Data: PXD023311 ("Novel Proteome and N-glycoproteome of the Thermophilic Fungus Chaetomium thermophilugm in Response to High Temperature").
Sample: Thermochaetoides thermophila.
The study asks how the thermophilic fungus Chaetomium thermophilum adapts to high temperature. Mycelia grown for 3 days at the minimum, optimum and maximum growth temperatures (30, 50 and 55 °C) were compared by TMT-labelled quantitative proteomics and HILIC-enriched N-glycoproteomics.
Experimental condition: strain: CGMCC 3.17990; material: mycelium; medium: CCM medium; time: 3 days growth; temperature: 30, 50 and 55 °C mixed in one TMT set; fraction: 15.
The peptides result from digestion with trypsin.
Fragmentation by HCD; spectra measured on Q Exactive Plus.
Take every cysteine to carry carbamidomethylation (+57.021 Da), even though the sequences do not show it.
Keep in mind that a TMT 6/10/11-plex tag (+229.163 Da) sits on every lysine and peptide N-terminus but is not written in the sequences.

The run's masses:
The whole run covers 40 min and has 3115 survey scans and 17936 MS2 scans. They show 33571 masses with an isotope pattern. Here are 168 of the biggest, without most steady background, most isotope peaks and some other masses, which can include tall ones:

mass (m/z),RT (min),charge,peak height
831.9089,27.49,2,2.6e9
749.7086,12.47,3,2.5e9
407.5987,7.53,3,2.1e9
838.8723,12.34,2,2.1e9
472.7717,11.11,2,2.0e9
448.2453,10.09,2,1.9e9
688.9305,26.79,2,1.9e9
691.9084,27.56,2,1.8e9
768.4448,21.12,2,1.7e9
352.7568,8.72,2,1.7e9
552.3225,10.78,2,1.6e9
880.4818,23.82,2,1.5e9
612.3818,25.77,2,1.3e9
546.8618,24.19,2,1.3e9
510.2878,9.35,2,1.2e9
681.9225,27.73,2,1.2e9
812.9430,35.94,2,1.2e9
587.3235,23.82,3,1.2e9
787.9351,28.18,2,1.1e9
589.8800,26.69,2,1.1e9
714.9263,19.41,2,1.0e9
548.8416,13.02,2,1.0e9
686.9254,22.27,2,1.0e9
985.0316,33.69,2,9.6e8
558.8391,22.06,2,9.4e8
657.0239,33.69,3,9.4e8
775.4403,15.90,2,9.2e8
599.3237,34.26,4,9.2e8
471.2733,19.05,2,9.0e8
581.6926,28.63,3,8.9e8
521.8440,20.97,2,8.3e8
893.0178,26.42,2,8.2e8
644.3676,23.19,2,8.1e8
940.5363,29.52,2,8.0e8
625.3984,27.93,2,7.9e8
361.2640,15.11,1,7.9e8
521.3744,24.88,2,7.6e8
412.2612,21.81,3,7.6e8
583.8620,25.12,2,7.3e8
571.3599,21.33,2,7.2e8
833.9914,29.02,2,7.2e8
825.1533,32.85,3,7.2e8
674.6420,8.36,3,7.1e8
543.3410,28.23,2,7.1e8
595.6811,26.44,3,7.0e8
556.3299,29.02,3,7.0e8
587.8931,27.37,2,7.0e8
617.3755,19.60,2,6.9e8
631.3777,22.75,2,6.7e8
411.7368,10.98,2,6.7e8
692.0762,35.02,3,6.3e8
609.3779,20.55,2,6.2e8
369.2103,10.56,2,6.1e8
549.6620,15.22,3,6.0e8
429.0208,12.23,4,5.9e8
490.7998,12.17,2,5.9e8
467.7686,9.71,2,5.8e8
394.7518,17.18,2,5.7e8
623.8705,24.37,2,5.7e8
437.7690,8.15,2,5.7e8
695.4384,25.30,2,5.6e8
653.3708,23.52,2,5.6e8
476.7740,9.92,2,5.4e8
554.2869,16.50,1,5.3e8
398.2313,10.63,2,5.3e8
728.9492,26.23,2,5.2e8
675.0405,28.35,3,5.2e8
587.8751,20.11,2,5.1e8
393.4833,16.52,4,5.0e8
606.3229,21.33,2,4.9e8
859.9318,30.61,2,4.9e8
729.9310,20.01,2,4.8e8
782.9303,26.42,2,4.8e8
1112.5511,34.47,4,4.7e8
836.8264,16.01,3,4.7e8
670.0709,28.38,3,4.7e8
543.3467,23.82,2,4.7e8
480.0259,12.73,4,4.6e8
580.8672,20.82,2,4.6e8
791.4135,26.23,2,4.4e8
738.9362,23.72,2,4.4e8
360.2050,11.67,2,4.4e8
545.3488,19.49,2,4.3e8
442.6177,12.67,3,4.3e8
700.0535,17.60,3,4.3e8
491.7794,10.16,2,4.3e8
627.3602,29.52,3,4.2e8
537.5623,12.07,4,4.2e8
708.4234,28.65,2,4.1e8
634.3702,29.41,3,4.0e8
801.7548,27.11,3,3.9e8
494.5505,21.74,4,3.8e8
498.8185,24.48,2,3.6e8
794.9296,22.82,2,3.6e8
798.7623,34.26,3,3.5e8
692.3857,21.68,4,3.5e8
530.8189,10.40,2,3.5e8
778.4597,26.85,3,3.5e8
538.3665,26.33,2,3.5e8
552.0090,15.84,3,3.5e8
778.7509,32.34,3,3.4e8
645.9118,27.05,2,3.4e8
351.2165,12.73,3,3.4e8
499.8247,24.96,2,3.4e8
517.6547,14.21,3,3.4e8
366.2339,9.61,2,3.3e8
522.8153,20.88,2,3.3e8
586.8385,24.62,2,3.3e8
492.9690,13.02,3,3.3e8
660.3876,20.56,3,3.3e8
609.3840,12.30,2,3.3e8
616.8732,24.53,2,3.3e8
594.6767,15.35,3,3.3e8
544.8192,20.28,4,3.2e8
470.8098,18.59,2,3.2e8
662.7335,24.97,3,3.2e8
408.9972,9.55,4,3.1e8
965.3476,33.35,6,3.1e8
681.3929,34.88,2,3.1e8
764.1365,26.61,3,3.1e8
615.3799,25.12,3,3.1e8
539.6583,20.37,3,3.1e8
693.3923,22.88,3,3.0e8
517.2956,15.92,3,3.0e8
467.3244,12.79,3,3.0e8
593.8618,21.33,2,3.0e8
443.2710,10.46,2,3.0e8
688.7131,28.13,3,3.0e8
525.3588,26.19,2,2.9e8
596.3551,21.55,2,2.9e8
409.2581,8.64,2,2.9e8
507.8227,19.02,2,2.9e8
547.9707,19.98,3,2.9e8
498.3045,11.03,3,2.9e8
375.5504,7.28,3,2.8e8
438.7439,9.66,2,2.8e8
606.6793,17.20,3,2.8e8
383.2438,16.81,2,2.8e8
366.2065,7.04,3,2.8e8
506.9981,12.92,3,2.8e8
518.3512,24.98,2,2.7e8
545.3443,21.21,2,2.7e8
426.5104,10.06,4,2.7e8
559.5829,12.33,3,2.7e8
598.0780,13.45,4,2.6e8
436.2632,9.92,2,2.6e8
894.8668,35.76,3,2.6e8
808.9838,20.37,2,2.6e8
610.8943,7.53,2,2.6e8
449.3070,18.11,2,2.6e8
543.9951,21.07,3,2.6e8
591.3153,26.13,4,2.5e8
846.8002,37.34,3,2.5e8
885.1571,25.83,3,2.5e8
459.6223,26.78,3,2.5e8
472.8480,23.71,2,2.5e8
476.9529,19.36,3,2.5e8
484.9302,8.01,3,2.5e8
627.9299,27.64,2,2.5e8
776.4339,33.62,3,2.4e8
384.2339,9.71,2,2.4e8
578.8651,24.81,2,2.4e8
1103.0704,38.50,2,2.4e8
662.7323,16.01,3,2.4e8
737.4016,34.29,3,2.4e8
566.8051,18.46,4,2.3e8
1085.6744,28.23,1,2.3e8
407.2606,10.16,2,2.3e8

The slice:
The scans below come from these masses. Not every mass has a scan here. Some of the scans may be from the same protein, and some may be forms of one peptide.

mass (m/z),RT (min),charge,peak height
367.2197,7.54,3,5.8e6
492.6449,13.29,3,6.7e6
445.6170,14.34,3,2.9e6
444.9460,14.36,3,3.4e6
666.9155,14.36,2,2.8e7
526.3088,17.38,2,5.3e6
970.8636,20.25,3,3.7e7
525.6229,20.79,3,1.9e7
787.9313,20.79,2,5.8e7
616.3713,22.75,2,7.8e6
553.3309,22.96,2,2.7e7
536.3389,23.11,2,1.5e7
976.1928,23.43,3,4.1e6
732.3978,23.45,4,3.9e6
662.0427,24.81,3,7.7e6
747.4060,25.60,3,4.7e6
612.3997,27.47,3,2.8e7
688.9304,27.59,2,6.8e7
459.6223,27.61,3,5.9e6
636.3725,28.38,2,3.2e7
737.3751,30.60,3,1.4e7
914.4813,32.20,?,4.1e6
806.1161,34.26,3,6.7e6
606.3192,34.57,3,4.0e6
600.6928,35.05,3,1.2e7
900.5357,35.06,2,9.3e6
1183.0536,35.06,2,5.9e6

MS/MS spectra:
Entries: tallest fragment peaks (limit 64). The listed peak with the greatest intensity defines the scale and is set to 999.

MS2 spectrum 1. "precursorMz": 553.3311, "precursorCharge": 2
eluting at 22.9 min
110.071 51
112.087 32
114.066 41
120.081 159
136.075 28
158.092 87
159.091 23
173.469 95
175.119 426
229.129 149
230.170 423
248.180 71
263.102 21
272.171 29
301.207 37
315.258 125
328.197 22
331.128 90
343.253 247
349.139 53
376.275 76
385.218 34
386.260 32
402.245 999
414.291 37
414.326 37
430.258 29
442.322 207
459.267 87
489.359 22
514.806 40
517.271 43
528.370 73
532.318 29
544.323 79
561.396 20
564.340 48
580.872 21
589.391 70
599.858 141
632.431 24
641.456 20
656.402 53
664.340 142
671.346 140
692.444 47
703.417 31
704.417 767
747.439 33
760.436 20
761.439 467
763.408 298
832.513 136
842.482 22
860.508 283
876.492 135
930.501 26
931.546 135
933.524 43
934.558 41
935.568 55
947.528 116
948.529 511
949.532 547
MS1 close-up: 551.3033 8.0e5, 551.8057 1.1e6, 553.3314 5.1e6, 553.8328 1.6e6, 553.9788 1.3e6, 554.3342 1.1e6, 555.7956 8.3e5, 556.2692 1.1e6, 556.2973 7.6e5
Peak labels: 175.119: y_1, 402.245: y_4, 517.271: y_5, 664.340: y_6, 763.408: y_7, 343.253: b_1, 442.322: b_2, 589.391: b_3, 704.417: b_4, 761.439: b_5, 860.508: b_6, 931.546: b_7, 158.092: y_1-NH3, 229.129: y_2-NH3, 328.197: y_3-NH3, 385.218: y_4-NH3, 315.258: a_1, 414.326: a_2, 561.396: a_3, 832.513: a_6, 544.323: precursor-H2O^2+, 263.102: int FD, 112.087: imm. R-NH3, 120.081: imm. F, 230.170: cleaved tag
Match: LVFDGVAR
Probability: 0.99

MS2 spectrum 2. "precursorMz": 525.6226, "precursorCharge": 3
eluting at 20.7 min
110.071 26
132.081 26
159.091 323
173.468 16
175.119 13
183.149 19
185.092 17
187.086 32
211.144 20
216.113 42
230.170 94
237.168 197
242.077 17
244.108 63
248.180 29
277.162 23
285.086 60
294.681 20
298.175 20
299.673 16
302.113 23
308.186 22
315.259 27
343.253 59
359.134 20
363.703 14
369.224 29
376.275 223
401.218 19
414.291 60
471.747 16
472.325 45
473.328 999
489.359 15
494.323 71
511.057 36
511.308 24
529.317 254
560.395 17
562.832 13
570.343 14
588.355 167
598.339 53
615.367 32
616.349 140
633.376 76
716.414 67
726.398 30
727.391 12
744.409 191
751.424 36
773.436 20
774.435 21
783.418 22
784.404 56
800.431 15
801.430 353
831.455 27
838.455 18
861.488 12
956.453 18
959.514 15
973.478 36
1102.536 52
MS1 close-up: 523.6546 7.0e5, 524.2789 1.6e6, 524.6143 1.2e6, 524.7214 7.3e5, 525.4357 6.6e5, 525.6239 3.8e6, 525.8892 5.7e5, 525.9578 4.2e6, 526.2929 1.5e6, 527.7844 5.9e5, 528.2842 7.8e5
Peak labels: 376.275: y_1, 473.328: y_2, 237.168: y_2^2+, 588.355: y_3, 294.681: y_3^2+, 774.435: y_4, 831.455: y_5, 959.514: y_6, 343.253: b_1, 414.291: b_2, 529.317: b_3, 616.349: b_4, 744.409: b_5, 801.430: b_6, 1102.536: b_8, 570.343: y_3-H2O, 471.747: y_6-NH3^2+, 511.308: b_3-H2O, 598.339: b_4-H2O, 726.398: b_5-H2O, 783.418: b_6-H2O, 784.404: b_6-NH3, 315.259: a_1, 716.414: a_5, 773.436: a_6, 216.113: int GW-CO, 244.108: int GW, 302.113: int WD, 359.134: int GWD, 159.091: imm. W, 230.170: cleaved tag
Match: IADSQGWDPK
Probability: 0.99

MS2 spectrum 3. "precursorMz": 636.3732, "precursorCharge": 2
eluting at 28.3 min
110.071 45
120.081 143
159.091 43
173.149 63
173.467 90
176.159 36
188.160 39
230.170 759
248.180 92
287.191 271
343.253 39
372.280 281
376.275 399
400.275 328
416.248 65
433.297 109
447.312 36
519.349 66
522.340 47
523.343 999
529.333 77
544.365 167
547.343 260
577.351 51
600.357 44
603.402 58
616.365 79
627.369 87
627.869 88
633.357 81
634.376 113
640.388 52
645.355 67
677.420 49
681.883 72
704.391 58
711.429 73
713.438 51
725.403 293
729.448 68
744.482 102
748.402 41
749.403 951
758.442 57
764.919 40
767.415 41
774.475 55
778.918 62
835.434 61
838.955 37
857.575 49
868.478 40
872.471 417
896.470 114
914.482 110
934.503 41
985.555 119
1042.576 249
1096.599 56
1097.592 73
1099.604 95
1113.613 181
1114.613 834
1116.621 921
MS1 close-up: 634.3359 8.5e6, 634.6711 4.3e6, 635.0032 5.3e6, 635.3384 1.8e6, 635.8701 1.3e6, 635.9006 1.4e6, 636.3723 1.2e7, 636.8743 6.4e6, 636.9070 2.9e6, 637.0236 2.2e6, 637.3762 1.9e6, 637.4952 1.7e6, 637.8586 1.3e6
Peak labels: 376.275: y_1, 523.343: y_2, 725.403: y_4, 872.471: y_5, 985.555: y_6, 287.191: b_1, 400.275: b_2, 547.343: b_3, 634.376: b_4, 749.403: b_5, 896.470: b_6, 529.333: b_3-H2O, 616.365: b_4-H2O, 372.280: a_2, 519.349: a_3, 868.478: a_6, 627.369: precursor-H2O^2+, 120.081: imm. F, 230.170: cleaved tag, 627.869: precursor-H2O^2+ isotope
Match: GIFSDFK
Probability: 0.99

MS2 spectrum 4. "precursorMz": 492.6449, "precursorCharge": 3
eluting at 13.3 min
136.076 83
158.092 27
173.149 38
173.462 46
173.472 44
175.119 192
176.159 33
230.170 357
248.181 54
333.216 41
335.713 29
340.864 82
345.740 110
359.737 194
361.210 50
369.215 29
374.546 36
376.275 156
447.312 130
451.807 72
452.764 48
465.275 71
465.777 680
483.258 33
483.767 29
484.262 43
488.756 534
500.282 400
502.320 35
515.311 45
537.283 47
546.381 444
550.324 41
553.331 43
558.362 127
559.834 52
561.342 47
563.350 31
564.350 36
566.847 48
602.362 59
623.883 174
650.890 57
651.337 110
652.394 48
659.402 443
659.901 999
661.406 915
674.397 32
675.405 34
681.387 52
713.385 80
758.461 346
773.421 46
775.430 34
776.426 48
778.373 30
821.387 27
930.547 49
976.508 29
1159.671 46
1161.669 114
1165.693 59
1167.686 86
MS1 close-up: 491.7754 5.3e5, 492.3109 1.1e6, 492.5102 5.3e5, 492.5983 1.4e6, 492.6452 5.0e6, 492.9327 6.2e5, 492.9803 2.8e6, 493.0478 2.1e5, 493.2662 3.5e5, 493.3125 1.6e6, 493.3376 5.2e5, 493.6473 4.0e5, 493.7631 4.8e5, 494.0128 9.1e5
Peak labels: 376.275: y_1, 447.312: y_2, 546.381: y_3, 661.406: y_4, 758.461: y_5, 558.362: y_6^2+, 361.210: b_1, 359.737: b_2^2+, 930.547: b_4, 465.777: b_4^2+, 515.311: b_5^2+, 333.216: a_1, 230.170: cleaved tag
Match: MKPDVAK
Probability: 0.99

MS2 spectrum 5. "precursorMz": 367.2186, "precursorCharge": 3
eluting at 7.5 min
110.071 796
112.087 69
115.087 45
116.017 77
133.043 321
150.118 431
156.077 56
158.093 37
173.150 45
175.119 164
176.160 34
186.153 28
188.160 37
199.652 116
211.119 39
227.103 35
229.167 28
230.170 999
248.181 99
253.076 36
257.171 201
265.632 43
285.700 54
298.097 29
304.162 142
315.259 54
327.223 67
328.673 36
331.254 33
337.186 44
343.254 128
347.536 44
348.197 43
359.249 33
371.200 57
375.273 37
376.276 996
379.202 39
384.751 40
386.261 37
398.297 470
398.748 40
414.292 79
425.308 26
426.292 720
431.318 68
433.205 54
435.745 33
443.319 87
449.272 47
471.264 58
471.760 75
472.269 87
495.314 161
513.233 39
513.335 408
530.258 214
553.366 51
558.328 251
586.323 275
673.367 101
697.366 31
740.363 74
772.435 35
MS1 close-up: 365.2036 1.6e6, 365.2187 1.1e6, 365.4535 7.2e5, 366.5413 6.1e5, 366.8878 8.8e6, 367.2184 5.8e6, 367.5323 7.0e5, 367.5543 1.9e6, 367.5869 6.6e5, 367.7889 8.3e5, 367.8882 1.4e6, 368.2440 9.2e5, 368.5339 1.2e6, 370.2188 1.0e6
Peak labels: 175.119: y_1, 304.162: y_2, 433.205: y_3, 530.258: y_4, 265.632: y_4^2+, 379.202: y_6^2+, 343.254: b_1, 414.292: b_2, 285.700: b_3^2+, 398.748: b_5^2+, 158.093: y_1-NH3, 513.233: y_4-NH3, 740.363: y_6-NH3, 553.366: b_3-NH3, 315.259: a_1, 112.087: imm. R-NH3, 230.170: cleaved tag
Match: IARPEER
Probability: 0.90

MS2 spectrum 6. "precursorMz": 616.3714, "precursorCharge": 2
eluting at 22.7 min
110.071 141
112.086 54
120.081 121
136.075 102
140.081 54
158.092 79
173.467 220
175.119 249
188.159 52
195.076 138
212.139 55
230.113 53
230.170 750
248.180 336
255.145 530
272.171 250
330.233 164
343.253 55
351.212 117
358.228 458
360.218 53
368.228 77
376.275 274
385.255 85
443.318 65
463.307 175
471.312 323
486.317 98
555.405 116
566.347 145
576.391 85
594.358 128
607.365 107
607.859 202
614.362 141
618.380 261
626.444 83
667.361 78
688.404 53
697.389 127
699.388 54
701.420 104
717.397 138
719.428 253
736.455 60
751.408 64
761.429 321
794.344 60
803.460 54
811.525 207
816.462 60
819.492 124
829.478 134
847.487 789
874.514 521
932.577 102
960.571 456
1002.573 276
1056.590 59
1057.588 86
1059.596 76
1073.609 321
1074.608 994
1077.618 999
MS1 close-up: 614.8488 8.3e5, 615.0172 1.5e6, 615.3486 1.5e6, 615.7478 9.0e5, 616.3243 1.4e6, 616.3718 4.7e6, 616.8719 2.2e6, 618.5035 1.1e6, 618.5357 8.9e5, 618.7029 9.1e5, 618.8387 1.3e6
Peak labels: 175.119: y_1, 272.171: y_2, 385.255: y_3, 614.362: y_5, 761.429: y_6, 874.514: y_7, 358.228: b_1, 471.312: b_2, 618.380: b_3, 719.428: b_4, 847.487: b_5, 960.571: b_6, 158.092: y_1-NH3, 255.145: y_2-NH3, 368.228: y_3-NH3, 701.420: b_4-H2O, 829.478: b_5-H2O, 330.233: a_1, 443.318: a_2, 819.492: a_5, 932.577: a_6, 607.365: precursor-H2O^2+, 607.859: precursor-NH3^2+, 230.113: int TQ, 112.086: imm. R-NH3, 120.081: imm. F, 230.170: cleaved tag
Match: QIFTQLPR
Probability: 0.99

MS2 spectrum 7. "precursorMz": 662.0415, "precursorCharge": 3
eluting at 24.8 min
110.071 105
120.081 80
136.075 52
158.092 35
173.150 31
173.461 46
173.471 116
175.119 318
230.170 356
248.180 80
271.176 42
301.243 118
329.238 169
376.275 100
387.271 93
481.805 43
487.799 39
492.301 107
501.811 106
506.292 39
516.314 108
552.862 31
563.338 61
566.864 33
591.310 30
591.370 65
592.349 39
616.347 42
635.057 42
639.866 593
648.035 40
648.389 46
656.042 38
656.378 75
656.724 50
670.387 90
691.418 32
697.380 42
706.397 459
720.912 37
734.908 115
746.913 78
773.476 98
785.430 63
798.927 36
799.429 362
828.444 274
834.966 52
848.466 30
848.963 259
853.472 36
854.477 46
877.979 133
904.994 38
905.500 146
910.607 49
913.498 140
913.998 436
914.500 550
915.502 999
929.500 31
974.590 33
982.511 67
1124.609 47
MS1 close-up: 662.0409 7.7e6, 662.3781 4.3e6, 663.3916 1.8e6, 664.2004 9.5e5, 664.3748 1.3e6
Peak labels: 175.119: y_1, 387.271: y_3, 516.314: y_4, 501.811: y_6^2+, 639.866: y_8^2+, 697.380: y_9^2+, 746.913: y_10^2+, 828.444: y_11^2+, 329.238: b_1, 492.301: b_2, 591.370: b_3, 706.397: b_4, 853.472: b_5, 982.511: b_6, 670.387: b_7^2+, 734.908: b_8^2+, 799.429: b_9^2+, 848.963: b_10^2+, 905.500: b_11^2+, 158.092: y_1-NH3, 271.176: y_2-NH3, 301.243: a_1, 656.042: precursor-H2O^3+, 616.347: int EKE, 120.081: imm. F, 136.075: imm. Y, 230.170: cleaved tag, 656.378: precursor-H2O^3+ isotope
Match: VYVDFEKEEVIR
Probability: 0.99

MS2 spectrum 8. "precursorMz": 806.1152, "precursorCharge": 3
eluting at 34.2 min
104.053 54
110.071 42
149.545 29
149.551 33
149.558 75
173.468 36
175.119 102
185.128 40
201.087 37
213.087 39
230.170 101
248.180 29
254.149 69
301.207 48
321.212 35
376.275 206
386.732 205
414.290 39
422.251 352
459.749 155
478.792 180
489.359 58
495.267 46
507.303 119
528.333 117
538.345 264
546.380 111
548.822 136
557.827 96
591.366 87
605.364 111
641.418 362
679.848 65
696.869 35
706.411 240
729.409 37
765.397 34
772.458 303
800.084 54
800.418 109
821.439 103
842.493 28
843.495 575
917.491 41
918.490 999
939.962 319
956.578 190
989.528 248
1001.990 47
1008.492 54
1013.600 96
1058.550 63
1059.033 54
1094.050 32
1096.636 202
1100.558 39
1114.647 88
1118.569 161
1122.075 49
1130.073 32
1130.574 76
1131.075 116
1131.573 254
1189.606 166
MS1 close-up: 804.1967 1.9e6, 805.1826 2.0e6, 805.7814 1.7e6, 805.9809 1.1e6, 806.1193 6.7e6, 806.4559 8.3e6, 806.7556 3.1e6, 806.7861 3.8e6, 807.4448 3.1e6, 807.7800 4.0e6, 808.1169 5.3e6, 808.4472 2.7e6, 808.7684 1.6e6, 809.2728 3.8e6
Peak labels: 376.275: y_1, 489.359: y_2, 546.380: y_3, 706.411: y_4, 821.439: y_5, 918.490: y_6, 459.749: y_6^2+, 989.528: y_7, 495.267: y_7^2+, 1118.569: y_8, 1189.606: y_9, 301.207: b_1, 528.333: b_4, 641.418: b_5, 772.458: b_6, 843.495: b_7, 956.578: b_8, 1013.600: b_9, 1114.647: b_10, 1100.558: y_8-H2O, 1096.636: b_10-H2O, 185.128: int AI, 201.087: int AE, 213.087: int PD, 104.053: imm. M, 230.170: cleaved tag
Match: AGVAIMALGTLAEAPDCGLK
Probability: 0.99

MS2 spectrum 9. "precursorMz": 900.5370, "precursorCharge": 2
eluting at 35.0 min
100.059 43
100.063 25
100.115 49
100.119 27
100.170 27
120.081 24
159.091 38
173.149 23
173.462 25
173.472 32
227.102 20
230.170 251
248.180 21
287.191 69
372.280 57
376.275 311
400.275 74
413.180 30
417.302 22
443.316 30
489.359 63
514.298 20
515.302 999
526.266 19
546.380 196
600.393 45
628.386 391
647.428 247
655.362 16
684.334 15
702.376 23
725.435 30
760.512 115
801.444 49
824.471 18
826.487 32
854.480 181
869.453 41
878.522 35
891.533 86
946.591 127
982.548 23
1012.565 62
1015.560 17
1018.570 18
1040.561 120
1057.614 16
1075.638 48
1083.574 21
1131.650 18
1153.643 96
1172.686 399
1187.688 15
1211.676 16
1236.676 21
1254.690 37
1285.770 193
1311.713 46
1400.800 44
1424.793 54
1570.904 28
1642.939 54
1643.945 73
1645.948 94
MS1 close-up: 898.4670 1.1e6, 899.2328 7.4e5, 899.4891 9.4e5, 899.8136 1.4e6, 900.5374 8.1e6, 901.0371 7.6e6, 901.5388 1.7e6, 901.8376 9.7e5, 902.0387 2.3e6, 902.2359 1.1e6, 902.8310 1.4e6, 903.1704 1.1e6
Peak labels: 376.275: y_1, 489.359: y_2, 546.380: y_3, 647.428: y_4, 760.512: y_5, 946.591: y_6, 1075.638: y_7, 1172.686: y_8, 1285.770: y_9, 1400.800: y_10, 287.191: b_1, 400.275: b_2, 515.302: b_3, 628.386: b_4, 725.435: b_5, 854.480: b_6, 1040.561: b_7, 1153.643: b_8, 1254.690: b_9, 1311.713: b_10, 1424.793: b_11, 1057.614: y_7-H2O, 1236.676: b_9-H2O, 372.280: a_2, 600.393: a_4, 826.487: a_6, 1012.565: a_7, 891.533: precursor-H2O^2+, 227.102: int PE, 413.180: int PEW, 526.266: int LPEW, 684.334: int PEWLTG, 159.091: imm. W, 230.170: cleaved tag
Match: GLDLPEWLTGIK
Probability: 0.99

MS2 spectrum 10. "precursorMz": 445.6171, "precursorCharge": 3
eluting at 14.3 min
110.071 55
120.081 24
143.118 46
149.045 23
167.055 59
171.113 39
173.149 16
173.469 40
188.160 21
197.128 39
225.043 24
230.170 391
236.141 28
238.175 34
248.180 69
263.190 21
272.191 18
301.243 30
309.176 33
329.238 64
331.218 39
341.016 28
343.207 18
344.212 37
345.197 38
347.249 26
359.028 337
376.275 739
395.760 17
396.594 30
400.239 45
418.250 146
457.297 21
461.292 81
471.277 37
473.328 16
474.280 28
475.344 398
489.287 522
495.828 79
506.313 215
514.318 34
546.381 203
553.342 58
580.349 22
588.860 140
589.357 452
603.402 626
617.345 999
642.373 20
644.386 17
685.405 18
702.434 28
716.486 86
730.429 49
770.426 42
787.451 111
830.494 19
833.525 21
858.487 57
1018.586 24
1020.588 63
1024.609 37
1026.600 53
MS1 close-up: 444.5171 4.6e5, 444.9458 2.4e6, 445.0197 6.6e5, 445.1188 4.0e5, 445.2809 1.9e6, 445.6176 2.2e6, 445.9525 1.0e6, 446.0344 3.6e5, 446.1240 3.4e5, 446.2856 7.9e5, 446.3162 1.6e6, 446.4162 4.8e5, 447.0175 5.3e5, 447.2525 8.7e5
Peak labels: 376.275: y_1, 475.344: y_2, 238.175: y_2^2+, 546.381: y_3, 603.402: y_4, 716.486: y_5, 331.218: b_1, 418.250: b_2, 489.287: b_3, 617.345: b_4, 730.429: b_5, 787.451: b_6, 858.487: b_7, 400.239: b_2-H2O, 471.277: b_3-H2O, 770.426: b_6-NH3, 461.292: a_3, 702.434: a_5, 830.494: a_7, 143.118: int IG-CO, 171.113: int IG, 230.170: cleaved tag
Match: TSAQIGAVK with an M+2 precursor
Probability: 0.99

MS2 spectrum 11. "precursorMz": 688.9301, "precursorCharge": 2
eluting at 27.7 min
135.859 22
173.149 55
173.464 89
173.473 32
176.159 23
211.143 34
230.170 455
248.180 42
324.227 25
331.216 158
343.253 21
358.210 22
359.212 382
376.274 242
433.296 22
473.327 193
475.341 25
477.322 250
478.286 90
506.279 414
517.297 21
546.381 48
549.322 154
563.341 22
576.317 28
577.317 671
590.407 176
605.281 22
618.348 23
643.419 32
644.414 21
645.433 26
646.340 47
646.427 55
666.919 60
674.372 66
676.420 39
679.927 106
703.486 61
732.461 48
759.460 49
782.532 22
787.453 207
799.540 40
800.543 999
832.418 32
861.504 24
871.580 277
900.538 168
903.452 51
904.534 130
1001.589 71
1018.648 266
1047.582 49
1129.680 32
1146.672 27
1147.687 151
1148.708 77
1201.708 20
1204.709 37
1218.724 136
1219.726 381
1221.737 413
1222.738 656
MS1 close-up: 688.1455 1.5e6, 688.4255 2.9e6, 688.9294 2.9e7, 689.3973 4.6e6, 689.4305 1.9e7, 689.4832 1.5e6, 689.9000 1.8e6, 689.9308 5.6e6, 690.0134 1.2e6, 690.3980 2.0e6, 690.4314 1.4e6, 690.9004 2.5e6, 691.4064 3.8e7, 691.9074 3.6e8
Peak labels: 376.274: y_1, 477.322: y_2, 590.407: y_3, 703.486: y_4, 800.543: y_5, 871.580: y_6, 1018.648: y_7, 359.212: b_1, 506.279: b_2, 577.317: b_3, 674.372: b_4, 787.453: b_5, 900.538: b_6, 1001.589: b_7, 782.532: y_5-H2O, 331.216: a_1, 478.286: a_2, 549.322: a_3, 759.460: a_5, 679.927: precursor-H2O^2+, 211.143: int PL, 324.227: int PLL, 230.170: cleaved tag
Match: EFAPLLTK
Probability: 0.99
Apparently also in the isolation window: TWEWAVK, 2+, precursor 689.40. Ions: 475.341: y_2, 517.297: b_2, 546.381: y_3, 646.340: b_3, 732.461: y_4, 832.418: b_4, 861.504: y_5, 903.452: b_5, 1047.582: y_6

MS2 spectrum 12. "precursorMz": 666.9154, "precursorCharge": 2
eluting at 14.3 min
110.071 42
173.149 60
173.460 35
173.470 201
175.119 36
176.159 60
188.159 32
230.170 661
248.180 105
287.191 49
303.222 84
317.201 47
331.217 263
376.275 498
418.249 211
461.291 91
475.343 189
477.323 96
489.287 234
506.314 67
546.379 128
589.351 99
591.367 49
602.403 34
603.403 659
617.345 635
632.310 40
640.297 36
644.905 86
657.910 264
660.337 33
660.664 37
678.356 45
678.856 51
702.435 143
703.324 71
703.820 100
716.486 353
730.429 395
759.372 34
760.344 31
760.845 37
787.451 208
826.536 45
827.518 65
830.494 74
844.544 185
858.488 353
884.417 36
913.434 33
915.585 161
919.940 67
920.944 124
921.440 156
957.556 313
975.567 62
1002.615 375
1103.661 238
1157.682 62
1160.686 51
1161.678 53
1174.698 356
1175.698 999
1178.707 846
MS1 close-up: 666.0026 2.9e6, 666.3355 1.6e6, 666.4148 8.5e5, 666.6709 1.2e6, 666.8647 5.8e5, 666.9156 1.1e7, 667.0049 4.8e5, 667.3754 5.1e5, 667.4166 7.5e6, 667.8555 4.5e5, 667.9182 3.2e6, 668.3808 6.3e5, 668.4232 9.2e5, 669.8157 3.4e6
Peak labels: 376.275: y_1, 475.343: y_2, 546.379: y_3, 603.403: y_4, 716.486: y_5, 844.544: y_6, 915.585: y_7, 1002.615: y_8, 331.217: b_1, 418.249: b_2, 489.287: b_3, 617.345: b_4, 730.429: b_5, 787.451: b_6, 858.488: b_7, 957.556: b_8, 827.518: y_6-NH3, 303.222: a_1, 461.291: a_3, 589.351: a_4, 702.435: a_5, 830.494: a_7, 657.910: precursor-H2O^2+, 230.170: cleaved tag
Match: TSAQIGAVK
Probability: 0.99

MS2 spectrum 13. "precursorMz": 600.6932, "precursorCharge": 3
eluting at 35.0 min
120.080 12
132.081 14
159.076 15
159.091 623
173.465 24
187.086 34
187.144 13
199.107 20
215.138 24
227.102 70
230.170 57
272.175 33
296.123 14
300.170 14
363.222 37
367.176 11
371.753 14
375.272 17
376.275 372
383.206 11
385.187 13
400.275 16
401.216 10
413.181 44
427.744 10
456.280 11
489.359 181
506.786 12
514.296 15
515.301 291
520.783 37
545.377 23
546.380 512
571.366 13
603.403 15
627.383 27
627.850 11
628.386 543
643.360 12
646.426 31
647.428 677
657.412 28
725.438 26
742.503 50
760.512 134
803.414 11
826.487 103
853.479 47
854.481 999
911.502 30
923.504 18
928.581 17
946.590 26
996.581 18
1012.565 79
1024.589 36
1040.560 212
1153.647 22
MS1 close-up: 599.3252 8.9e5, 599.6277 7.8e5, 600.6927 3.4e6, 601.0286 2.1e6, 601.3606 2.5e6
Same neutral mass as scan 9, at another charge and at about the same time. Shared peaks include that scan's b_7, b_8, y_1, y_2, y_3, y_4, y_5 and y_6.
Peak labels: 376.275: y_1, 489.359: y_2, 546.380: y_3, 647.428: y_4, 760.512: y_5, 946.590: y_6, 400.275: b_2, 515.301: b_3, 628.386: b_4, 725.438: b_5, 854.481: b_6, 1040.560: b_7, 1153.647: b_8, 742.503: y_5-H2O, 371.753: y_5-H2O^2+, 928.581: y_6-H2O, 826.487: a_6, 1012.565: a_7, 159.076: int TG, 187.144: int LT-CO, 199.107: int PE-CO, 215.138: int LT, 227.102: int PE, 272.175: int WL-CO, 300.170: int WL, 383.206: int WLT-H2O, 401.216: int WLT, 413.181: int PEW, 159.091: imm. W, 230.170: cleaved tag
Match: GLDLPEWLTGIK
Probability: 0.99

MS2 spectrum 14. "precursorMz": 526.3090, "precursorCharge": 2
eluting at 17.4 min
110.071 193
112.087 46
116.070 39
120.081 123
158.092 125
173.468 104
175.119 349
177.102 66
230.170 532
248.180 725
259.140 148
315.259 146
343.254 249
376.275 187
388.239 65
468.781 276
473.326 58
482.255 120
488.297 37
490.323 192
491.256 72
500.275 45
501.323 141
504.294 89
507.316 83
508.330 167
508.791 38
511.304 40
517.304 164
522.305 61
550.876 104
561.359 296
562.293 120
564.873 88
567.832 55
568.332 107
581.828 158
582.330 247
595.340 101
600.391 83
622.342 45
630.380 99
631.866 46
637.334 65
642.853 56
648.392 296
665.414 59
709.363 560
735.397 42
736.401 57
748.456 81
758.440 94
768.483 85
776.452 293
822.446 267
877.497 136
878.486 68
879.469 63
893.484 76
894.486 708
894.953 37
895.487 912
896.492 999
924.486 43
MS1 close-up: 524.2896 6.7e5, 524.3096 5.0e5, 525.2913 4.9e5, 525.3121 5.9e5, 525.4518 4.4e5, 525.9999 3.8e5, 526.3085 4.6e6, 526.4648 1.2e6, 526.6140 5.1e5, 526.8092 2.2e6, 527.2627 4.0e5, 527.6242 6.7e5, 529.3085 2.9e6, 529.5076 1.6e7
Peak labels: 175.119: y_1, 491.256: y_4, 562.293: y_5, 709.363: y_6, 343.254: b_1, 490.323: b_2, 561.359: b_3, 648.392: b_4, 776.452: b_5, 877.497: b_6, 158.092: y_1-NH3, 259.140: y_2-NH3, 630.380: b_4-H2O, 758.440: b_5-H2O, 315.259: a_1, 748.456: a_5, 517.304: precursor-H2O^2+, 112.087: imm. R-NH3, 120.081: imm. F, 230.170: cleaved tag
Match: IFASQTR
Probability: 0.85
Not ruled out: LFASQTR (confidence 0.10)
These differ only by I and L, which have the same mass.

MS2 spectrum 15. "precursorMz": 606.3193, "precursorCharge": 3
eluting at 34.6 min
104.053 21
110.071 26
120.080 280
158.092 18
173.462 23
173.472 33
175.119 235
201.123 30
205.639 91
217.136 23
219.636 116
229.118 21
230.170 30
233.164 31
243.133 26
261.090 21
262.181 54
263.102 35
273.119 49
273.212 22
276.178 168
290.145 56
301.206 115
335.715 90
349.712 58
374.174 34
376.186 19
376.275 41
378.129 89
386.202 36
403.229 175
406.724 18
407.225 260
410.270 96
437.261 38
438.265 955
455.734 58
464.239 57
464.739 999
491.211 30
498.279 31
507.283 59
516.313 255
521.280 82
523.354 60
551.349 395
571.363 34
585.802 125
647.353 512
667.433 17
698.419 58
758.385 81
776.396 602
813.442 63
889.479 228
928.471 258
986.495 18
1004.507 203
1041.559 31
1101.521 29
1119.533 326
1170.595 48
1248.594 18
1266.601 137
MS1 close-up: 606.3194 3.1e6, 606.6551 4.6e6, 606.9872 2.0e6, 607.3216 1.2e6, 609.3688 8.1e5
Peak labels: 175.119: y_1, 290.145: y_2, 403.229: y_3, 516.313: y_4, 647.353: y_5, 776.396: y_6, 889.479: y_7, 1004.507: y_8, 1119.533: y_9, 1266.601: y_10, 301.206: b_1, 438.265: b_2, 219.636: b_2^2+, 551.349: b_3, 276.178: b_3^2+, 698.419: b_4, 349.712: b_4^2+, 813.442: b_5, 407.225: b_5^2+, 928.471: b_6, 464.739: b_6^2+, 1041.559: b_7, 521.280: b_7^2+, 1170.595: b_8, 585.802: b_8^2+, 158.092: y_1-NH3, 273.119: y_2-NH3, 386.202: y_3-NH3, 758.385: y_6-H2O, 986.495: y_8-H2O, 1101.521: y_9-H2O, 1248.594: y_10-H2O, 455.734: b_6-H2O^2+, 273.212: a_1, 410.270: a_2, 523.354: a_3, 201.123: int DL-CO, 229.118: int DL, 243.133: int LE, 261.090: int EM, 263.102: int FD, 374.174: int LEM, 376.186: int LFD, 378.129: int FDD, 491.211: int LFDD, 104.053: imm. M, 110.071: imm. H, 120.080: imm. F, 230.170: cleaved tag
Match: AHLFDDLEMLLDR
Probability: 0.99

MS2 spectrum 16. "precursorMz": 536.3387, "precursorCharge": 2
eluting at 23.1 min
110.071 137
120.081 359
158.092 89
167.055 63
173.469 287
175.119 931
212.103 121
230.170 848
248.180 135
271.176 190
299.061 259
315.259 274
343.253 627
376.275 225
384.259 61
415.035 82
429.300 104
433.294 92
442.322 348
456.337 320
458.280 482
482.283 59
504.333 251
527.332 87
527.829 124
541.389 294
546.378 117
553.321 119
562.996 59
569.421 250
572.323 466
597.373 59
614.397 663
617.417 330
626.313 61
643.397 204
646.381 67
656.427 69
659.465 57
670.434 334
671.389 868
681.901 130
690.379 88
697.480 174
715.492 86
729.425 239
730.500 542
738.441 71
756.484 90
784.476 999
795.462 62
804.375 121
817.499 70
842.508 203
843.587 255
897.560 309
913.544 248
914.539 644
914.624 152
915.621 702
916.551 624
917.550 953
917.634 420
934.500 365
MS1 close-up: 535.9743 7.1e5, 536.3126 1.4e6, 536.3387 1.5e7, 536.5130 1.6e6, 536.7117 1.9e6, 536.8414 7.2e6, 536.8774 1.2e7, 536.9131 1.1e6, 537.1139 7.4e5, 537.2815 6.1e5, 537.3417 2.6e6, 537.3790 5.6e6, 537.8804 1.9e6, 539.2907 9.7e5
Peak labels: 175.119: y_1, 614.397: y_5, 729.425: y_6, 343.253: b_1, 458.280: b_2, 572.323: b_3, 671.389: b_4, 784.476: b_5, 897.560: b_6, 158.092: y_1-NH3, 271.176: y_2-NH3, 384.259: y_3-NH3, 597.373: y_5-NH3, 315.259: a_1, 643.397: a_4, 756.484: a_5, 527.332: precursor-H2O^2+, 527.829: precursor-NH3^2+, 230.170: cleaved tag
Match: LDNVLIR
Probability: 0.99
Apparently also in the isolation window: IVVEFSSPNIAKPFHAGHLR, 5+, precursor 536.31. Ions: 442.322: b_2, 482.283: y_4, 541.389: b_3, 553.321: y_5, 670.434: b_4, 690.379: y_6, 817.499: b_5, 934.500: y_8

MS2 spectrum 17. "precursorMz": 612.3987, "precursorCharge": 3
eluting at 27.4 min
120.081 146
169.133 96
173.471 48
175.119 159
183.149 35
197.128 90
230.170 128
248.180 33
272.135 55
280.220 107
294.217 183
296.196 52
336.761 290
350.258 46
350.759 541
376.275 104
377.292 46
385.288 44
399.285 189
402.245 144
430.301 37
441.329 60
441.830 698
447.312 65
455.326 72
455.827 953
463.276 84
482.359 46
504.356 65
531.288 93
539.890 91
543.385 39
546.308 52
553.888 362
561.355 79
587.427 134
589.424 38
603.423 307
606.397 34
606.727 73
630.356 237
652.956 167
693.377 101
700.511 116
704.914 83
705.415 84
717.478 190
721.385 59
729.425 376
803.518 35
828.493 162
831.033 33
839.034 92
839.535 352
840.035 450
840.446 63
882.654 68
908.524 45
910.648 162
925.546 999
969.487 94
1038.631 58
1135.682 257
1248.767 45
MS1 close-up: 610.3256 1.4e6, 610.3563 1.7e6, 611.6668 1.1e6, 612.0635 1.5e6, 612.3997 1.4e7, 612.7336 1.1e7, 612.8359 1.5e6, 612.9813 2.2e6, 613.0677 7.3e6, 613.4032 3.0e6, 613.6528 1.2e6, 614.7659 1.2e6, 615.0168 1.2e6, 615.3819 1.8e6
Peak labels: 175.119: y_1, 402.245: y_3, 531.288: y_4, 630.356: y_5, 729.425: y_6, 828.493: y_7, 925.546: y_8, 463.276: y_8^2+, 1038.631: y_9, 1135.682: y_10, 1248.767: y_11, 587.427: b_1, 294.217: b_1^2+, 700.511: b_2, 350.759: b_2^2+, 399.285: b_3^2+, 910.648: b_4, 455.827: b_4^2+, 504.356: b_5^2+, 553.888: b_6^2+, 603.423: b_7^2+, 652.956: b_8^2+, 717.478: b_9^2+, 831.033: b_11^2+, 272.135: y_2-NH3, 908.524: y_8-NH3, 447.312: b_4-NH3^2+, 882.654: a_4, 606.397: precursor-H2O^3+, 606.727: precursor-NH3^3+, 169.133: int PV-CO, 197.128: int PV, 296.196: int PVV, 230.170: cleaved tag
Match: KLPLPVVVELNR
Probability: 0.99

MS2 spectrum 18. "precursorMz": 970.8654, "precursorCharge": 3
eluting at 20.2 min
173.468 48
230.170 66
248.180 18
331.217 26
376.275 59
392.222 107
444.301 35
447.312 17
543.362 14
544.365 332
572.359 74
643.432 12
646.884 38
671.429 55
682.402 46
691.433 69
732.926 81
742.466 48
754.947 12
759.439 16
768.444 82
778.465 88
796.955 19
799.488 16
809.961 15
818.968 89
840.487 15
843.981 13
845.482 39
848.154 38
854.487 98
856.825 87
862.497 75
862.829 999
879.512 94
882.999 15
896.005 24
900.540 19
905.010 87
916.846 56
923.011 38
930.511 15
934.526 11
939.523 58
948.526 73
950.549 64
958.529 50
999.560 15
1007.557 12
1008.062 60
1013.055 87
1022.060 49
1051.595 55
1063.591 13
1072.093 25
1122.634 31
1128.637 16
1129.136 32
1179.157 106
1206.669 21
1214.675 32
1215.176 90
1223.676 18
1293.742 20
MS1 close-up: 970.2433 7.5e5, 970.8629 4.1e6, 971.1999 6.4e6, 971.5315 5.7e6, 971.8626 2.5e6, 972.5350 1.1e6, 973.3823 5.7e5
Peak labels: -
Match: no reliable match

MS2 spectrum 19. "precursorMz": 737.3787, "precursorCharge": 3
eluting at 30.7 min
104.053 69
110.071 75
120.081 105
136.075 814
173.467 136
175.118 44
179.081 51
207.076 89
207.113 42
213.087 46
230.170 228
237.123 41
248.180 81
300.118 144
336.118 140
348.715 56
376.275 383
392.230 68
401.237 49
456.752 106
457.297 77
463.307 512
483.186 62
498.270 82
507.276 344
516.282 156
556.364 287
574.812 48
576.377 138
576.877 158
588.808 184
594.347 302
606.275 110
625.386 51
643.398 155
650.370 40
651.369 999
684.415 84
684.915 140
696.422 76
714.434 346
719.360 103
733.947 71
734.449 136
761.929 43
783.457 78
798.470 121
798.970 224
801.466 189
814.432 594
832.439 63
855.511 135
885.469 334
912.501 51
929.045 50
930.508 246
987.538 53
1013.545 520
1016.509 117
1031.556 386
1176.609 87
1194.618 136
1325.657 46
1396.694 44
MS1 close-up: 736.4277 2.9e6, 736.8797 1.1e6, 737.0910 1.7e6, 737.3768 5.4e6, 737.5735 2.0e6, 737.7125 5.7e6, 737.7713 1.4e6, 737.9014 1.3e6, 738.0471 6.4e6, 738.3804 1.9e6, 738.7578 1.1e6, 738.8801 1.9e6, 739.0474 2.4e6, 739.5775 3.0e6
Peak labels: 376.275: y_1, 463.307: y_2, 594.347: y_3, 651.369: y_4, 814.432: y_5, 885.469: y_6, 1016.509: y_7, 457.297: b_2, 556.364: b_3, 643.398: b_4, 714.434: b_5, 801.466: b_6, 930.508: b_7, 1031.556: b_8, 1194.618: b_9, 1325.657: b_10, 1396.694: b_11, 625.386: b_4-H2O, 696.422: b_5-H2O, 783.457: b_6-H2O, 912.501: b_7-H2O, 1013.545: b_8-H2O, 1176.609: b_9-H2O, 104.053: imm. M, 136.075: imm. Y, 230.170: cleaved tag
Match: NLVSASETYMAYGMSK
Probability: 0.99

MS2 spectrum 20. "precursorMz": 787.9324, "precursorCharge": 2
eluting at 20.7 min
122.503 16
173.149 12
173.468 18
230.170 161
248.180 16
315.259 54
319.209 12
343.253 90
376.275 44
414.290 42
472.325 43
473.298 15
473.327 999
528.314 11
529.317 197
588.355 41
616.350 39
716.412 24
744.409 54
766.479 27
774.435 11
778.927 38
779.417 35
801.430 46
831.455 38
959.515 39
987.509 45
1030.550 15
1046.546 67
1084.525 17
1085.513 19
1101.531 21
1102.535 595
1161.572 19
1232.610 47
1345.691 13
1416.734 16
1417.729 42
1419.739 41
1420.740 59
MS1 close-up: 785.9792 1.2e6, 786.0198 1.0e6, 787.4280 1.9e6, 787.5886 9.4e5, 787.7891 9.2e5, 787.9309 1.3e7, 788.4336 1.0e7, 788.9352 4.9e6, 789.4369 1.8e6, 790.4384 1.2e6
Same neutral mass as scan 2, at another charge and at about the same time. The peaks in common include that scan's b_6, b_8, y_1, y_2, y_3, y_4, y_5 and y_6.
Peak labels: 376.275: y_1, 473.327: y_2, 588.355: y_3, 774.435: y_4, 831.455: y_5, 959.515: y_6, 1046.546: y_7, 1161.572: y_8, 1232.610: y_9, 343.253: b_1, 414.290: b_2, 529.317: b_3, 616.350: b_4, 744.409: b_5, 801.430: b_6, 987.509: b_7, 1102.535: b_8, 1084.525: b_8-H2O, 1085.513: b_8-NH3, 315.259: a_1, 716.412: a_5, 778.927: precursor-H2O^2+, 779.417: precursor-NH3^2+, 230.170: cleaved tag
Match: IADSQGWDPK
Probability: 0.99

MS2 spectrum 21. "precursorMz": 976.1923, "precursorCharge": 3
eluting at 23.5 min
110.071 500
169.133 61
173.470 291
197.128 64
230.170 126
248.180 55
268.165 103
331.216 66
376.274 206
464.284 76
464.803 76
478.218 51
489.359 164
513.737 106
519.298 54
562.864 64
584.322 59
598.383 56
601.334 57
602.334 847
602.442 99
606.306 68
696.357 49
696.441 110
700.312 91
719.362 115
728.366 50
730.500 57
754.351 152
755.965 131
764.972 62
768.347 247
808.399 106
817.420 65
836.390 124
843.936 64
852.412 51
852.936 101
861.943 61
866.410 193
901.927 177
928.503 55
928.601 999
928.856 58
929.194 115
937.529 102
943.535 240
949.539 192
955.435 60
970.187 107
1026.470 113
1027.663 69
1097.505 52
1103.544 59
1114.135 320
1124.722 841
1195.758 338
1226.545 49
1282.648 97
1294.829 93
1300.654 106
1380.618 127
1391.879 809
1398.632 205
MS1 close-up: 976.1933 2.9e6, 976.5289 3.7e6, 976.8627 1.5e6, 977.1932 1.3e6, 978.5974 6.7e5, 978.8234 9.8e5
Peak labels: 376.274: y_1, 489.359: y_2, 602.442: y_3, 730.500: y_4, 928.601: y_6, 464.803: y_6^2+, 1027.663: y_7, 1124.722: y_8, 562.864: y_8^2+, 1195.758: y_9, 598.383: y_9^2+, 1294.829: y_10, 1391.879: y_11, 696.441: y_11^2+, 764.972: y_12^2+, 1114.135: y_20^2+, 331.216: b_1, 519.298: b_3, 700.312: b_4, 955.435: b_7, 1026.470: b_8, 1097.505: b_9, 1226.545: b_10, 1398.632: b_12, 768.347: b_13^2+, 866.410: b_15^2+, 901.927: b_16^2+, 755.965: y_12-H2O^2+, 602.334: b_4-H3PO4, 1300.654: b_12-H3PO4, 1380.618: b_12-H2O, 719.362: b_13-H3PO4^2+, 817.420: b_15-H3PO4^2+, 852.936: b_16-H3PO4^2+, 943.535: precursor-H3PO4^3+, 970.187: precursor-H2O^3+, 169.133: int PV-CO, 197.128: int PV, 268.165: int PVA, 464.284: int PVAPV, 110.071: imm. H, 230.170: cleaved tag
Match: TSTT[+79.9663]PSAAAETAHPVAPVPTQILK
Probability: 0.95

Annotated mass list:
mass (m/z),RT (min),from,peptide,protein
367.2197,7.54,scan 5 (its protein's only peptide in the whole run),IARPEER,RNA polymerase II-associated protein RBA50 (G0S2H9) (rests on one peptide)
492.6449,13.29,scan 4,MKPDVAK,EDC4-like protein pdc1 beta-propeller domain-containing protein (G0RYS4)
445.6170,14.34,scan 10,TSAQIGAVK with an M+2 precursor,EDC4-like protein pdc1 beta-propeller domain-containing protein (G0RYS4)
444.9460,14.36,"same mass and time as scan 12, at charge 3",TSAQIGAVK,EDC4-like protein pdc1 beta-propeller domain-containing protein (G0RYS4)
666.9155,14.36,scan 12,TSAQIGAVK,EDC4-like protein pdc1 beta-propeller domain-containing protein (G0RYS4)
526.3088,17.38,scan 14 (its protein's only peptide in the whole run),IFASQTR,threonine--tRNA ligase (G0SF27) (rests on one peptide)
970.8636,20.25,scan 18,unknown,-
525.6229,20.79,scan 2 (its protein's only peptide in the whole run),IADSQGWDPK,UV excision repair protein RAD23 (G0S673) (rests on one peptide)
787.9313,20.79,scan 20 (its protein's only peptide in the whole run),IADSQGWDPK,UV excision repair protein RAD23 (G0S673) (rests on one peptide)
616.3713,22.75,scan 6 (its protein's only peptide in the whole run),QIFTQLPR,HTH CENPB-type domain-containing protein (G0S7L7) (rests on one peptide)
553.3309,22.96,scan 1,LVFDGVAR,Glycerol-3-phosphate O-acyltransferase-like protein (G0SA73)
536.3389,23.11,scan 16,LDNVLIR,Uncharacterized protein (G0S439)
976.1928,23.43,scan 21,TSTT[+79.9663]PSAAAETAHPVAPVPTQILK,EDC4-like protein pdc1 beta-propeller domain-containing protein (G0RYS4)
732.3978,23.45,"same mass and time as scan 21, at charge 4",TSTT[+79.9663]PSAAAETAHPVAPVPTQILK,EDC4-like protein pdc1 beta-propeller domain-containing protein (G0RYS4)
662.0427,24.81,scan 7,VYVDFEKEEVIR,Uncharacterized protein (G0S439)
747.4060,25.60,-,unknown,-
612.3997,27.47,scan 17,KLPLPVVVELNR,Glycerol-3-phosphate O-acyltransferase-like protein (G0SA73)
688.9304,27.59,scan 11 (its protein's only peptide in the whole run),EFAPLLTK,Reductase-like protein (G0SGZ3) (rests on one peptide)
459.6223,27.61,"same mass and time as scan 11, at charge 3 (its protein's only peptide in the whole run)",EFAPLLTK,Reductase-like protein (G0SGZ3) (rests on one peptide)
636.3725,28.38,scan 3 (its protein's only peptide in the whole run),GIFSDFK,Putative mitochondrial 40s ribosomal protein (G0S1T8) (rests on one peptide)
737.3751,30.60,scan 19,NLVSASETYMAYGMSK,EDC4-like protein pdc1 beta-propeller domain-containing protein (G0RYS4)
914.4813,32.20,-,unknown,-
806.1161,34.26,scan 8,AGVAIMALGTLAEAPDCGLK,Glycerol-3-phosphate O-acyltransferase-like protein (G0SA73)
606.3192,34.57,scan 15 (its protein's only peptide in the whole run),AHLFDDLEMLLDR,Putative actin-related protein (G0S519) (rests on one peptide)
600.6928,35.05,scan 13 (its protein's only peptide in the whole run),GLDLPEWLTGIK,Methyltransferase-like protein (G0SAM8) (rests on one peptide)
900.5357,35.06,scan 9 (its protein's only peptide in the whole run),GLDLPEWLTGIK,Methyltransferase-like protein (G0SAM8) (rests on one peptide)
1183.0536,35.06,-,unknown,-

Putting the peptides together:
- Scans 1, 8 and 17: 3 peptides of Glycerol-3-phosphate O-acyltransferase-like protein (CTHT_0041240, G0SA73, Chaetomium thermophilum). These scans cover residues 246-265, 350-361 and 590-597 of its 759 residues.
- Scans 4, 10, 12, 19 and 21: 4 peptides of EDC4-like protein pdc1 beta-propeller domain-containing protein (CTHT_0007720, G0RYS4, Chaetomium thermophilum). These scans cover residues 339-362, 582-597, 1265-1273 and 1289-1295 of its 1659 residues.
- Scans 7 and 16: 2 peptides of Uncharacterized protein (CTHT_0022450, G0S439, Chaetomium thermophilum). These scans cover residues 209-215 and 221-232 of its 289 residues.